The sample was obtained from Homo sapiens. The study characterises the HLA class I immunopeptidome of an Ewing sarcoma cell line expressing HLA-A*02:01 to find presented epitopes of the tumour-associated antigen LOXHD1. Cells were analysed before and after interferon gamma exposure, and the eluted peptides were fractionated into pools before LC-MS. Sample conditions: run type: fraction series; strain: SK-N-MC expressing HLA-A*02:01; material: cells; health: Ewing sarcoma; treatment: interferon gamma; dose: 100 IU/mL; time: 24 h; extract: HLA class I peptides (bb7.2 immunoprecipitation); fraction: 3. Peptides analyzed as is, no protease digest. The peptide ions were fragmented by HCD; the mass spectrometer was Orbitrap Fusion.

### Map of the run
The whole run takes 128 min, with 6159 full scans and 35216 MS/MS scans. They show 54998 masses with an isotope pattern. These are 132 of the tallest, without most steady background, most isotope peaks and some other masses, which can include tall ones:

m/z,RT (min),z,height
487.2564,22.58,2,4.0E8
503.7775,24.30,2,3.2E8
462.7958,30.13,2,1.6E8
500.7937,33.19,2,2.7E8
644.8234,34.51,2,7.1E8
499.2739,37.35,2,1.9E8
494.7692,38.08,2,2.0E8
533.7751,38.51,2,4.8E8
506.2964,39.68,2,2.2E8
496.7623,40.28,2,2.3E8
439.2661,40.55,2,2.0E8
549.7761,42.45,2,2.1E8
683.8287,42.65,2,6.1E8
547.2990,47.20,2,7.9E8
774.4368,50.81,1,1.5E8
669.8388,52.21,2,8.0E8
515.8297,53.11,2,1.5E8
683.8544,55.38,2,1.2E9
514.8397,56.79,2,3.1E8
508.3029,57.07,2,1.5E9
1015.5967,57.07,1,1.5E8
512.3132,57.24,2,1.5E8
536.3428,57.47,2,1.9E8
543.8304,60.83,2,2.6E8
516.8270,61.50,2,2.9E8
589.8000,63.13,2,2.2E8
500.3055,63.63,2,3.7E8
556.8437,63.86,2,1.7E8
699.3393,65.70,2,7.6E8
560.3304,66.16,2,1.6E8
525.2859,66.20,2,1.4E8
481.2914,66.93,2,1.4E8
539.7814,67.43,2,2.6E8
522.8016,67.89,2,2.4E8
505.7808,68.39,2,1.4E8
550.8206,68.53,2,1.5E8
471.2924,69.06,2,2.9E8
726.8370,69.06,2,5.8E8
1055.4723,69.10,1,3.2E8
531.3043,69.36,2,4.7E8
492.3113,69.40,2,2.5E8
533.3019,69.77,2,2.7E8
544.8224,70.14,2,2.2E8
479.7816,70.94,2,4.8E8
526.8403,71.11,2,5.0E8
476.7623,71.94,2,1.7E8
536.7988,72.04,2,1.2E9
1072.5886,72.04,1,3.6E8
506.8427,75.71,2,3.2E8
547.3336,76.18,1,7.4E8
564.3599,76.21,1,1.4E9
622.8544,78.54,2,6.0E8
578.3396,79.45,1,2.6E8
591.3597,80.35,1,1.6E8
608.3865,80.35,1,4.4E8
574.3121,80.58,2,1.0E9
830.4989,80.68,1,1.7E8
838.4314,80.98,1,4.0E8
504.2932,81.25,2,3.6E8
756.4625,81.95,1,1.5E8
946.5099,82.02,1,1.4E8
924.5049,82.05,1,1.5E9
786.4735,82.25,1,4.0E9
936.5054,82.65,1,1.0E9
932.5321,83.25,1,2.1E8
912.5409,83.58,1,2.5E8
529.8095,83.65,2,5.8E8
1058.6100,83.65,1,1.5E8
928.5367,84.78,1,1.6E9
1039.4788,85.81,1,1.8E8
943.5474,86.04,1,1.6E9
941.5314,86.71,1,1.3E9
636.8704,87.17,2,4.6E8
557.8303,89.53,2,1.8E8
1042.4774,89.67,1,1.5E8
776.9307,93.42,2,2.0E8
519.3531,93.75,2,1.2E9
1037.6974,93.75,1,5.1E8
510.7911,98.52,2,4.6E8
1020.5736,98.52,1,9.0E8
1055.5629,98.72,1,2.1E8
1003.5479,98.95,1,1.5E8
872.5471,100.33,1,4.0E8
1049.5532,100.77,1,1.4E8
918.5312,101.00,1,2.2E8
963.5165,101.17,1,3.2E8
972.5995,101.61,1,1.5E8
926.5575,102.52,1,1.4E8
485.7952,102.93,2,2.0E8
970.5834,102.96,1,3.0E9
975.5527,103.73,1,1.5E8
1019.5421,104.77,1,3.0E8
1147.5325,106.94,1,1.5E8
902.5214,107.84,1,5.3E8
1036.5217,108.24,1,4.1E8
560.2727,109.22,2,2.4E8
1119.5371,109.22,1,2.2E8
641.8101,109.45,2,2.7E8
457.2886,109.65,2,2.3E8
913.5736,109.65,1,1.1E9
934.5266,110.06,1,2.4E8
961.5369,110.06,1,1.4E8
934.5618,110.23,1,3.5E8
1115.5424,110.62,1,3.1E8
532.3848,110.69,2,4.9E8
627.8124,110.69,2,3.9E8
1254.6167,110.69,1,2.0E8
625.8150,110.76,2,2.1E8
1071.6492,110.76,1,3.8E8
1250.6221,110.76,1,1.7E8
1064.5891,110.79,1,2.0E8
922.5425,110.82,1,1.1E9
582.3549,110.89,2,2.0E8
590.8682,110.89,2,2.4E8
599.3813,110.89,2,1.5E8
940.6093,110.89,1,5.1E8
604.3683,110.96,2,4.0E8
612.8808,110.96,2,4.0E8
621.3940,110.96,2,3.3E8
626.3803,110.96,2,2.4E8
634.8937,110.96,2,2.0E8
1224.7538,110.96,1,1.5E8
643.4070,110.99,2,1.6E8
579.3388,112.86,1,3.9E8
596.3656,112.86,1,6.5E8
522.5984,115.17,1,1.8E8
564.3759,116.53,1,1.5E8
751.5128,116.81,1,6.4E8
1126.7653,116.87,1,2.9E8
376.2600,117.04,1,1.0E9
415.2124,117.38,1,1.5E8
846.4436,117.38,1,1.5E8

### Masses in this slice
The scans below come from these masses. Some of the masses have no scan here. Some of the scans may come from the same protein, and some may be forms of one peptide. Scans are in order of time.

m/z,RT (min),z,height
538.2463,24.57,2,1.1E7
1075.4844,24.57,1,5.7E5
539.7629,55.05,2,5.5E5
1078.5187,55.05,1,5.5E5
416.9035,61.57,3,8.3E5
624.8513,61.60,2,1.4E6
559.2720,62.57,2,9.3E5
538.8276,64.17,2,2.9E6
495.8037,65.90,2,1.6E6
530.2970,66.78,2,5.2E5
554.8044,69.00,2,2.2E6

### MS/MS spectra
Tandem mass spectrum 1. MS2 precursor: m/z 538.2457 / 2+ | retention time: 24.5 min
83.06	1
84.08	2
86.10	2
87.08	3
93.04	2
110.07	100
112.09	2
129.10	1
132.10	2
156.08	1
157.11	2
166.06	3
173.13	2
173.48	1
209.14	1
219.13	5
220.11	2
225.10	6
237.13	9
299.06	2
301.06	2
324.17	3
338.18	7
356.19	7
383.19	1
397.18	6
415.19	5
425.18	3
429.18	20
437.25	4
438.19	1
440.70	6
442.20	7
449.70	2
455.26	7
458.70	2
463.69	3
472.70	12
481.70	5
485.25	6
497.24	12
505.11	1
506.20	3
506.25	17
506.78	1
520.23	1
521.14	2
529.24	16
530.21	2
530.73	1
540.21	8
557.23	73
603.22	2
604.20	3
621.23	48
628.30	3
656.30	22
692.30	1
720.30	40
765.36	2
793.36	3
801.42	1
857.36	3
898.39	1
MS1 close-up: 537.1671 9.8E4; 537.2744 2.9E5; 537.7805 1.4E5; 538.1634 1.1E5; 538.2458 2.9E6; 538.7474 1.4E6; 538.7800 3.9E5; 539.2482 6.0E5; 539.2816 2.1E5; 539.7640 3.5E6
Explained peaks:
| m/z | ion |
|---|---|
| 86.10 | Imm-L/I |
| 110.07 | Imm-H |
| 112.09 | Imm-R-NH3 |
| 132.10 | y1 |
| 209.14 | internal VH-CO |
| 219.13 | y2 |
| 225.10 | internal HS |
| 237.13 | internal VH |
| 324.17 | internal VHS |
| 338.18 | y3-H2O |
| 356.19 | y3 |
| 429.18 | b7(2+) |
| 437.25 | y4-H2O |
| 442.20 | b4-CH4SO |
| 455.26 | y4 |
| 463.69 | b8-H2O(2+) |
| 472.70 | b8(2+) |
| 506.20 | b4 |
| 506.25 | precursor-CH4SO(2+) |
| 529.24 | precursor-H2O(2+) |
| 557.23 | b5-CH4SO |
| 603.22 | b5-H2O |
| 604.20 | b5-NH3 |
| 621.23 | b5 |
| 656.30 | b6-CH4SO |
| 692.30 | a6 |
| 720.30 | b6 |
| 793.36 | b7-CH4SO |
| 857.36 | b7 |
Leading candidate: RM[Oxidation]SDDVHSL
Chance of being right: 0.99
From: Histone-lysine N-methyltransferase EHMT2 (EHMT2, Q96KQ7)

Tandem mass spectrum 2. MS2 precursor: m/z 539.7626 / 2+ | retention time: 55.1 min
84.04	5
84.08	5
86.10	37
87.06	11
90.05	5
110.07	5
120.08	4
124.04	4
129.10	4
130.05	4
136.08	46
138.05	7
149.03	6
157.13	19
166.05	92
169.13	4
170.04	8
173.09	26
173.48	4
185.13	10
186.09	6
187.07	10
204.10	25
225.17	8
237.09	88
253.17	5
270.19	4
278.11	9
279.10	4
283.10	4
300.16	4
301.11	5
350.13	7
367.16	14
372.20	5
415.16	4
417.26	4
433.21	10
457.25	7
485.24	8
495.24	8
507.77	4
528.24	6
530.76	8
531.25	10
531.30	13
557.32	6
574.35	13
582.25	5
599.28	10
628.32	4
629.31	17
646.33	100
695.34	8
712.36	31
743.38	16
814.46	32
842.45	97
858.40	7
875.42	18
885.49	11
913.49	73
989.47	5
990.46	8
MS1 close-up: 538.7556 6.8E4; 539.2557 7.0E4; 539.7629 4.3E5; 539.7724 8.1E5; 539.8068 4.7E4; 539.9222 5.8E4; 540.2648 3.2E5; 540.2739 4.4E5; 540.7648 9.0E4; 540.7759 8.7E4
Explained peaks:
| m/z | ion |
|---|---|
| 84.04 | Imm-Q-NH3 |
| 86.10 | Imm-L/I |
| 87.06 | Imm-N |
| 90.05 | y1 |
| 136.08 | Imm-Y |
| 157.13 | a2 |
| 185.13 | b2 |
| 186.09 | y2-H2O |
| 187.07 | y2-NH3 |
| 204.10 | y2 |
| 300.16 | b3 |
| 301.11 | internal DGQ |
| 350.13 | y3-NH3 |
| 367.16 | y3 |
| 415.16 | internal DGQN |
| 485.24 | b5 |
| 530.76 | precursor-H2O(2+) |
| 531.25 | precursor-NH3(2+) |
| 582.25 | b6-NH3 |
| 599.28 | b6 |
| 695.34 | b7-NH3 |
| 712.36 | b7 |
| 858.40 | b8-NH3 |
| 875.42 | b8 |
| 989.47 | b9 |
| 990.46 | y9-NH3 |
Leading candidate: ALDGQNIYNA
Chance of being right: 0.99
From: Polypyrimidine tract-binding protein 3 (PTBP3, O95758) (or a close relative)
Likely also present: RLFNDPVAM[Oxidation]/2 at m/z 539.77, with y1 166.05, y2 237.09, b2 270.19, b3 417.26, y4 433.21, b4 531.30, b5 646.33, b6 743.38, b7 842.45, b8 913.49

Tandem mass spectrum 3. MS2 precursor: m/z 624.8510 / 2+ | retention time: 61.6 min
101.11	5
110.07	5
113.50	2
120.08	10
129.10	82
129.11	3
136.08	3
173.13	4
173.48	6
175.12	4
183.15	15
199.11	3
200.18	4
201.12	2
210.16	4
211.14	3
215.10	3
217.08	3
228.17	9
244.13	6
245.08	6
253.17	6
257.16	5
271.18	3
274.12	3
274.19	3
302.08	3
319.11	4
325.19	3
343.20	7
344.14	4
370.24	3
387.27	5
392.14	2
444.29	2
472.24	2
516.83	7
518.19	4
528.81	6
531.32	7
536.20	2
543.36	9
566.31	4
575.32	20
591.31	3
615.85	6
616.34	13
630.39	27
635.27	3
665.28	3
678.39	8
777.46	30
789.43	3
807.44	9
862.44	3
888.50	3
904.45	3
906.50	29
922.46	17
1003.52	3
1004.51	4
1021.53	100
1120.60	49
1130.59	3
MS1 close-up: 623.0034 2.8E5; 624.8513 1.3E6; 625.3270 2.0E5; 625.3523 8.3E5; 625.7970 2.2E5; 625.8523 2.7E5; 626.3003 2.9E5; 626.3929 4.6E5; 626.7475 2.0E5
Explained peaks:
| m/z | ion |
|---|---|
| 101.11 | a1 |
| 120.08 | Imm-F |
| 200.18 | a2 |
| 210.16 | b2-H2O |
| 211.14 | b2-NH3 |
| 215.10 | internal VD |
| 217.08 | internal DE-CO |
| 228.17 | b2 |
| 244.13 | internal SGV |
| 245.08 | internal DE |
| 257.16 | y2-NH3 |
| 274.19 | y2 |
| 325.19 | b3-H2O |
| 343.20 | b3 |
| 344.14 | internal VDE |
| 370.24 | y3-NH3 |
| 387.27 | y3 |
| 392.14 | internal DEF |
| 472.24 | b4 |
| 543.36 | y5 |
| 566.31 | b10(2+) |
| 615.85 | precursor-H2O(2+) |
| 616.34 | precursor-NH3(2+) |
| 630.39 | y6 |
| 777.46 | y7 |
| 862.44 | b8 |
| 888.50 | y8-H2O |
| 906.50 | y8 |
| 1003.52 | y9-H2O |
| 1004.51 | y9-NH3 |
| 1021.53 | y9 |
| 1120.60 | y10 |
Leading candidate: KVDEFSGVLRV
Chance of being right: 0.99
From: Sacsin (SACS, Q9NZJ4)

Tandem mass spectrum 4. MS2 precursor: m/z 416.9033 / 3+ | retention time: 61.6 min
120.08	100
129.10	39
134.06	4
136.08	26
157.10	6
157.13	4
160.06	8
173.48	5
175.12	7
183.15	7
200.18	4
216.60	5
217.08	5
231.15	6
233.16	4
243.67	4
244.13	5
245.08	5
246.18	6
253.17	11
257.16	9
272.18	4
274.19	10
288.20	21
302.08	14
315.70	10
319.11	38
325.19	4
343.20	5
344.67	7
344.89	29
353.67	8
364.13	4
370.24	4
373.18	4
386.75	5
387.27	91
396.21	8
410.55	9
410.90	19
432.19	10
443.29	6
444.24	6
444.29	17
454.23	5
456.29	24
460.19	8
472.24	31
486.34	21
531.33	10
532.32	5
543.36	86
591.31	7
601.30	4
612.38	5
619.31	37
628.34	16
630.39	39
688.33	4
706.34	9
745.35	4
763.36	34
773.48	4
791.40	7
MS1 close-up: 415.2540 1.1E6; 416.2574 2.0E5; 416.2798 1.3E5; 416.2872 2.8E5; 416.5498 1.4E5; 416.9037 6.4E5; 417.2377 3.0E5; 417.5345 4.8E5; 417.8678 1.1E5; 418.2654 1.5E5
Same neutral mass as scan 3, in a different charge state and at about the same time. The peaks in common include scan 3's b3, b4, y2, y3, y5 and y6.
Explained peaks:
| m/z | ion |
|---|---|
| 120.08 | Imm-F |
| 129.10 | internal GV-CO |
| 157.10 | internal GV |
| 200.18 | a2 |
| 217.08 | internal DE-CO |
| 243.67 | y4(2+) |
| 244.13 | internal SGV |
| 245.08 | internal DE |
| 257.16 | y2-NH3 |
| 272.18 | y5(2+) |
| 274.19 | y2 |
| 315.70 | y6(2+) |
| 325.19 | b3-H2O |
| 343.20 | b3 |
| 344.67 | b6-H2O(2+) |
| 353.67 | b6(2+) |
| 370.24 | y3-NH3 |
| 373.18 | b7-H2O(2+) |
| 387.27 | y3 |
| 410.90 | precursor-H2O(3+) |
| 444.24 | a4 |
| 454.23 | b4-H2O |
| 472.24 | b4 |
| 486.34 | y4 |
| 543.36 | y5 |
| 591.31 | a5 |
| 601.30 | b5-H2O |
| 612.38 | y6-H2O |
| 619.31 | b5 |
| 630.39 | y6 |
| 688.33 | b6-H2O |
| 706.34 | b6 |
| 745.35 | b7-H2O |
| 763.36 | b7 |
Leading candidate: KVDEFSGVLRV
Chance of being right: 0.99
From: Sacsin (SACS, Q9NZJ4)

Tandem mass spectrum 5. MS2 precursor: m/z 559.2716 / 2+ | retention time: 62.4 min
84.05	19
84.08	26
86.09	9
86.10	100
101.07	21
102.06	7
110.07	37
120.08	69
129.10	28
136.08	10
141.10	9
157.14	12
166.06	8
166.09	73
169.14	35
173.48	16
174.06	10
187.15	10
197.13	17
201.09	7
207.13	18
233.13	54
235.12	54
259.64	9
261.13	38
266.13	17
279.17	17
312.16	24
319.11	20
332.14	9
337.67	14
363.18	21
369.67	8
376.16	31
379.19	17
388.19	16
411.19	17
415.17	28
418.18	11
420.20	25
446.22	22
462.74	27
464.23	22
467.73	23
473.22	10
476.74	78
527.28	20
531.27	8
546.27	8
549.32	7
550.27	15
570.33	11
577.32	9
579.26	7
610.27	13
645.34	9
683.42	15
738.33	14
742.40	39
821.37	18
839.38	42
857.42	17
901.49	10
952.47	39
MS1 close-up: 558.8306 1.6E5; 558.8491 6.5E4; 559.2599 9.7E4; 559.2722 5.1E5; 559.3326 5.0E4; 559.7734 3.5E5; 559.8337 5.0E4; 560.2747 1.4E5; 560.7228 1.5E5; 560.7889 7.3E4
Explained peaks:
| m/z | ion |
|---|---|
| 84.05 | Imm-Q-NH3 |
| 86.10 | Imm-L/I |
| 101.07 | Imm-Q |
| 110.07 | Imm-H |
| 120.08 | Imm-F |
| 166.09 | y1 |
| 197.13 | b2-CH4SO |
| 207.13 | internal PH-CO |
| 233.13 | a2 |
| 235.12 | internal PH |
| 261.13 | b2 |
| 266.13 | internal HQ |
| 279.17 | y2 |
| 312.16 | b3-CH4SO |
| 363.18 | internal PHQ |
| 369.67 | b6(2+) |
| 376.16 | b3 |
| 411.19 | b7-H2O(2+) |
| 420.20 | b7(2+) |
| 464.23 | internal PHQT |
| 467.73 | b8-H2O(2+) |
| 476.74 | b8(2+) |
| 527.28 | precursor-CH4SO(2+) |
| 546.27 | b5-CH4SO |
| 550.27 | precursor-H2O(2+) |
| 577.32 | internal PHQTL |
| 610.27 | b5 |
| 645.34 | y5 |
| 738.33 | b6 |
| 742.40 | y6 |
| 821.37 | b7-H2O |
| 839.38 | b7 |
| 857.42 | y7 |
| 952.47 | b8 |
Leading candidate: M[Oxidation]LDPHQTLF
Chance of being right: 0.99
From: Sacsin (SACS, Q9NZJ4)

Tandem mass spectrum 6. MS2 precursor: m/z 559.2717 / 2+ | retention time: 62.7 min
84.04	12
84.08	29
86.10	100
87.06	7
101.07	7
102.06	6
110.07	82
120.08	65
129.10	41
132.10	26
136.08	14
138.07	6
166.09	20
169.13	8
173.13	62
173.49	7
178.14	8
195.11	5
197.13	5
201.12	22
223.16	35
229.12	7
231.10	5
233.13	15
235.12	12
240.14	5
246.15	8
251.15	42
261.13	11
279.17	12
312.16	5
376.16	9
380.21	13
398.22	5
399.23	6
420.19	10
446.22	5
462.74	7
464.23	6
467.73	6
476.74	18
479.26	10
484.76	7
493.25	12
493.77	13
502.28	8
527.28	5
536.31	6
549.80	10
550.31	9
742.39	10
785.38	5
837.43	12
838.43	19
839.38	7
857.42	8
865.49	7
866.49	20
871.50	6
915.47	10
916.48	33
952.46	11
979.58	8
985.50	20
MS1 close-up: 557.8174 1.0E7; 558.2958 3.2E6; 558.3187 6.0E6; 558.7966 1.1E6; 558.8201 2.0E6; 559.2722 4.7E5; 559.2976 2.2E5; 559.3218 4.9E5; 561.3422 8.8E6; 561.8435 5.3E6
Same precursor as scan 5 and at about the same time. The peaks in common include that scan's b7, b7(2+), b8, b8(2+), y1, y2, y6 and y7.
Explained peaks:
| m/z | ion |
|---|---|
| 84.04 | Imm-Q-NH3 |
| 86.10 | Imm-L/I |
| 101.07 | Imm-Q |
| 110.07 | Imm-H |
| 120.08 | Imm-F |
| 166.09 | y1 |
| 197.13 | b2-CH4SO |
| 233.13 | a2 |
| 261.13 | b2 |
| 279.17 | y2 |
| 312.16 | b3-CH4SO |
| 376.16 | b3 |
| 420.19 | b7(2+) |
| 464.23 | internal PHQT |
| 467.73 | b8-H2O(2+) |
| 476.74 | b8(2+) |
| 527.28 | precursor-CH4SO(2+) |
| 742.39 | y6 |
| 839.38 | b7 |
| 857.42 | y7 |
| 952.46 | b8 |
Leading candidate: M[Oxidation]LDPHQTLF
Chance of being right: 0.99
From: Sacsin (SACS, Q9NZJ4)

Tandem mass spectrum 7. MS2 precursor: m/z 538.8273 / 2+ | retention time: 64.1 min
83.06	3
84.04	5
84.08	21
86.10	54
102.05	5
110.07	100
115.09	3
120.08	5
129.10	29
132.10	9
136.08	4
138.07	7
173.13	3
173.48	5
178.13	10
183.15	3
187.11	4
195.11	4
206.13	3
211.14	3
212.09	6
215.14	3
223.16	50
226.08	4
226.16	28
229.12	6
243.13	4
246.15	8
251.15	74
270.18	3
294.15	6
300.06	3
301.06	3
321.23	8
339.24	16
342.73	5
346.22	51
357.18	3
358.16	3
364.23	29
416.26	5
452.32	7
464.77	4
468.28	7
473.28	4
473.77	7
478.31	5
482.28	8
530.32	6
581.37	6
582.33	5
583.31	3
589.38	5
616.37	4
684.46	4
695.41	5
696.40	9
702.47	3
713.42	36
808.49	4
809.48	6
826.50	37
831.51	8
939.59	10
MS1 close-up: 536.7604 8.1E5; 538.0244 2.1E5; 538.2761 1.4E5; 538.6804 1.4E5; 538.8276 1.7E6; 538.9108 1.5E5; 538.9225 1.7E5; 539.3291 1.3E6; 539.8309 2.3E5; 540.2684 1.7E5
Explained peaks:
| m/z | ion |
|---|---|
| 84.04 | Imm-E-H2O |
| 84.08 | Imm-K-NH3 |
| 86.10 | Imm-L/I |
| 102.05 | Imm-E |
| 110.07 | Imm-H |
| 132.10 | y1 |
| 183.15 | internal LP-CO |
| 211.14 | internal LP |
| 215.14 | internal IE-CO |
| 223.16 | a2 |
| 226.16 | internal PK |
| 229.12 | y2-NH3 |
| 243.13 | internal IE |
| 246.15 | y2 |
| 251.15 | b2 |
| 339.24 | internal LPK |
| 342.73 | b6-H2O(2+) |
| 346.22 | b3-H2O |
| 357.18 | y3-H2O |
| 358.16 | y3-NH3 |
| 364.23 | b3 |
| 416.26 | b7(2+) |
| 452.32 | internal LLPK |
| 464.77 | b8-NH3(2+) |
| 468.28 | internal PKIE |
| 473.28 | b8(2+) |
| 530.32 | precursor-NH3(2+) |
| 582.33 | internal PKIEN |
| 589.38 | b5 |
| 616.37 | y5 |
| 684.46 | b6-H2O |
| 695.41 | y6-H2O |
| 696.40 | y6-NH3 |
| 702.47 | b6 |
| 713.42 | y6 |
| 808.49 | y7-H2O |
| 809.48 | y7-NH3 |
| 826.50 | y7 |
| 831.51 | b7 |
| 939.59 | y8 |
Leading candidate: HLLPKIENL
Chance of being right: 0.99
From: Sacsin (SACS, Q9NZJ4)

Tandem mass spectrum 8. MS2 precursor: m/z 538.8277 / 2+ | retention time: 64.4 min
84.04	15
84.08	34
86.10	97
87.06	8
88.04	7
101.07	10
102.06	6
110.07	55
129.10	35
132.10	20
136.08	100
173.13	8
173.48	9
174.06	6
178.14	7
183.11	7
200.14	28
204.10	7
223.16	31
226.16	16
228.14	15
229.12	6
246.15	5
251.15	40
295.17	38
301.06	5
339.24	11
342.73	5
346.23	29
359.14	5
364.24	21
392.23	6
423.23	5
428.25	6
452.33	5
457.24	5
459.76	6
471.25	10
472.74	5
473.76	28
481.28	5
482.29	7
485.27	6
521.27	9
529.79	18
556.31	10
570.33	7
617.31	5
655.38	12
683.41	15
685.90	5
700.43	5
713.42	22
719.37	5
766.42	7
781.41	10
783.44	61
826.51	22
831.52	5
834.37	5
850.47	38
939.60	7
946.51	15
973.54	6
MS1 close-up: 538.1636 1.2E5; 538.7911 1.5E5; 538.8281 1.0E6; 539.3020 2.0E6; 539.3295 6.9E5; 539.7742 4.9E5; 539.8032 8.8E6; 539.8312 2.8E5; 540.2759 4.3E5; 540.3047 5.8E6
The same precursor as scan 7 and at about the same time. Recurring here: scan 7's b2, b3, b7, y1, y2, y6, y7 and y8.
Explained peaks:
| m/z | ion |
|---|---|
| 84.04 | Imm-E-H2O |
| 84.08 | Imm-K-NH3 |
| 86.10 | Imm-L/I |
| 87.06 | Imm-N |
| 102.06 | Imm-E |
| 110.07 | Imm-H |
| 132.10 | y1 |
| 223.16 | a2 |
| 229.12 | y2-NH3 |
| 246.15 | y2 |
| 251.15 | b2 |
| 339.24 | internal LPK |
| 342.73 | b6-H2O(2+) |
| 346.23 | b3-H2O |
| 364.24 | b3 |
| 452.33 | internal LLPK |
| 471.25 | y4-NH3 |
| 713.42 | y6 |
| 826.51 | y7 |
| 831.52 | b7 |
| 939.60 | y8 |
Leading candidate: HLLPKIENL
Chance of being right: 0.99
From: Sacsin (SACS, Q9NZJ4)
Likely also present: NLKEGLQYL/2 at m/z 539.30, with b2 228.14, y2 295.17, y3 423.23, b4 485.27, b6 655.38, b7 783.44, y7 850.47, b8 946.51

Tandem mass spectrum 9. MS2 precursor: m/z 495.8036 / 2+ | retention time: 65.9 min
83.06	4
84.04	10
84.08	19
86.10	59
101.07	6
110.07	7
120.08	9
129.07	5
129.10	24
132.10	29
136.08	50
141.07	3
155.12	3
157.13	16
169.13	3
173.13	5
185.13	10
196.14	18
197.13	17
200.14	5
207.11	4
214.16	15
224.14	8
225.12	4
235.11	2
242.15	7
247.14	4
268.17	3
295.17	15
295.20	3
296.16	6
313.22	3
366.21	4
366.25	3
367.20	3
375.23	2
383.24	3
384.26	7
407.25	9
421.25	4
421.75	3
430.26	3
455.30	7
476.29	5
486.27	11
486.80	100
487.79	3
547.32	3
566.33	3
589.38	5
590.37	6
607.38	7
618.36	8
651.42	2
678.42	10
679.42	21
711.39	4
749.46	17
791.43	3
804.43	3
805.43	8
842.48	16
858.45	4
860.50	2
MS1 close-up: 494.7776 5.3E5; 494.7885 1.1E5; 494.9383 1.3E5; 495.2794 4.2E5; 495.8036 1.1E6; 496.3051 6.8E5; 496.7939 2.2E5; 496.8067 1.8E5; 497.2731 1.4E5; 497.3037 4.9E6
Explained peaks:
| m/z | ion |
|---|---|
| 84.04 | Imm-Q-NH3 |
| 84.08 | Imm-K-NH3 |
| 86.10 | Imm-L/I |
| 101.07 | a1 |
| 132.10 | y1 |
| 136.08 | Imm-Y |
| 157.13 | internal LA-CO |
| 185.13 | internal LA |
| 200.14 | internal AK |
| 207.11 | internal AY-CO |
| 214.16 | a2 |
| 224.14 | b2-H2O |
| 225.12 | b2-NH3 |
| 235.11 | internal AY |
| 242.15 | b2 |
| 295.17 | y2 |
| 296.16 | b3-NH3 |
| 313.22 | internal AKL |
| 366.21 | b4-H2O |
| 367.20 | b4-NH3 |
| 375.23 | y7(2+) |
| 384.26 | internal LAAK |
| 421.25 | b8-H2O(2+) |
| 421.75 | b8-NH3(2+) |
| 430.26 | b8(2+) |
| 476.29 | internal KLAY |
| 486.80 | precursor-H2O(2+) |
| 607.38 | y5 |
| 678.42 | y6 |
| 679.42 | b7-NH3 |
| 749.46 | y7 |
| 842.48 | b8-NH3 |
Leading candidate: QLAAKLAYL
Chance of being right: 0.98
From: Interferon-induced, double-stranded RNA-activated protein kinase (EIF2AK2, P19525)

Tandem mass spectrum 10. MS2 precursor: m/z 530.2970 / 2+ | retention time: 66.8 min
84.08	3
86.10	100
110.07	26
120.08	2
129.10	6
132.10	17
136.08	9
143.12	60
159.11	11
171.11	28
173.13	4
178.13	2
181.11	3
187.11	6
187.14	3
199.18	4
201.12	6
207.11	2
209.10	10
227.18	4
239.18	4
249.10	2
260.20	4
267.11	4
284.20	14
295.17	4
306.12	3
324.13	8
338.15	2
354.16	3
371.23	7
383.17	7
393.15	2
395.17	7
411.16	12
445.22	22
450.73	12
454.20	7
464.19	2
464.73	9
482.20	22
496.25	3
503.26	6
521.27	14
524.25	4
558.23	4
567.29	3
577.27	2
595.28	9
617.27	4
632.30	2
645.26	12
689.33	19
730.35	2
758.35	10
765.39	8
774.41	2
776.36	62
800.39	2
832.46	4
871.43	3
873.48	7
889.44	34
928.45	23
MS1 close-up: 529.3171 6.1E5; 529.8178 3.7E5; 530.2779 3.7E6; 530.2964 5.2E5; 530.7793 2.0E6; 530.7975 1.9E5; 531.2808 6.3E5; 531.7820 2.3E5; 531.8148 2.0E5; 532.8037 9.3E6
Explained peaks:
| m/z | ion |
|---|---|
| 84.08 | Imm-K-NH3 |
| 86.10 | Imm-L/I |
| 132.10 | y1 |
| 159.11 | a2 |
| 187.11 | b2 |
| 260.20 | y2 |
| 774.41 | y6 |
| 800.39 | b7 |
| 873.48 | y7 |
Leading candidate: SVVEQAWKL
Chance of being right: 0.55
Competing matches: AVISSVAHYL (prob. 0.20)
The evidence is split between these peptides.
From: Sacsin (SACS, Q9NZJ4), if the peptide is right
Likely also present: GLLSGEHAYL/2 at m/z 530.28, with b2 171.11, b3 284.20, y2 295.17, b4 371.23, y4 503.26, y5 632.30, y6 689.33, b8 765.39, y7 776.36, y8 889.44, b9 928.45

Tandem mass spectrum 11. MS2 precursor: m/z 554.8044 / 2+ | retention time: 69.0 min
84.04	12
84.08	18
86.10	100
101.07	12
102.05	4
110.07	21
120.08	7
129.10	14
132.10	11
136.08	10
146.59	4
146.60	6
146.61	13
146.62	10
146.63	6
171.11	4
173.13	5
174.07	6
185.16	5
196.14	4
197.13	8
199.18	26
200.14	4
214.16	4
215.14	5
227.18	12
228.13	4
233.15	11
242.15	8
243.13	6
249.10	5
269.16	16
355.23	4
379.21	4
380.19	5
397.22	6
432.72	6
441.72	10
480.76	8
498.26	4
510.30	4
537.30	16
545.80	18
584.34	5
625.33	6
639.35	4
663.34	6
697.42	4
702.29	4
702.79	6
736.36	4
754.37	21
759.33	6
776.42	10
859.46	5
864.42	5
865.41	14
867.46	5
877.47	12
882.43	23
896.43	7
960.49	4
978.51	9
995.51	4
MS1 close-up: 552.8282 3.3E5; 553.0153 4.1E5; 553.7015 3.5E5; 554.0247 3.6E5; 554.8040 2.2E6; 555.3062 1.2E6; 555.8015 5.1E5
Explained peaks:
| m/z | ion |
|---|---|
| 84.04 | Imm-E-H2O |
| 86.10 | Imm-L/I |
| 101.07 | Imm-Q |
| 102.05 | Imm-E |
| 110.07 | Imm-H |
| 132.10 | y1 |
| 199.18 | a2 |
| 214.16 | internal LQ-CO |
| 215.14 | internal EL-CO |
| 227.18 | b2 |
| 242.15 | internal LQ |
| 243.13 | internal EL |
| 269.16 | y2 |
| 355.23 | b3 |
| 379.21 | y3-H2O |
| 380.19 | y3-NH3 |
| 397.22 | y3 |
| 432.72 | y7-H2O(2+) |
| 441.72 | y7(2+) |
| 498.26 | y8(2+) |
| 510.30 | y4 |
| 545.80 | precursor-H2O(2+) |
| 639.35 | y5 |
| 736.36 | y6-H2O |
| 754.37 | y6 |
| 864.42 | y7-H2O |
| 865.41 | y7-NH3 |
| 882.43 | y7 |
| 995.51 | y8 |
Leading candidate: LLQDELQHL
Chance of being right: 0.95
Competing matches: LLQEVEHQL (prob. 0.05)
The evidence is split between these peptides.
From: Sacsin (SACS, Q9NZJ4)

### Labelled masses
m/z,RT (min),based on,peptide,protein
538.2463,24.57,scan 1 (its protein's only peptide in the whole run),RM[Oxidation]SDDVHSL,EHMT2 (rests on one peptide)
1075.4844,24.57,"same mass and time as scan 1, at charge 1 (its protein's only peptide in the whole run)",RM[Oxidation]SDDVHSL,EHMT2 (rests on one peptide)
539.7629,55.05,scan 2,ALDGQNIYNA,PTBP3 (or a close relative)
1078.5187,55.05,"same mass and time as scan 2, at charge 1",ALDGQNIYNA,PTBP3 (or a close relative)
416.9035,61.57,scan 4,KVDEFSGVLRV,SACS
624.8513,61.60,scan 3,KVDEFSGVLRV,SACS
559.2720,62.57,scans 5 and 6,M[Oxidation]LDPHQTLF,SACS
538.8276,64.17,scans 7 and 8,HLLPKIENL,SACS
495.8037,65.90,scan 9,QLAAKLAYL,EIF2AK2
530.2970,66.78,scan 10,SVVEQAWKL (uncertain),"SACS, if the peptide is right"
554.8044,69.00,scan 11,LLQDELQHL,SACS

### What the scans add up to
- Scans 3, 4, 5, 6, 7, 8 and 11: 4 peptides of Sacsin (SACS, Q9NZJ4). These scans cover residues 214-222, 2084-2094, 3030-3038 and 3480-3488 of its 4579 residues. Scan 10 may belong here too.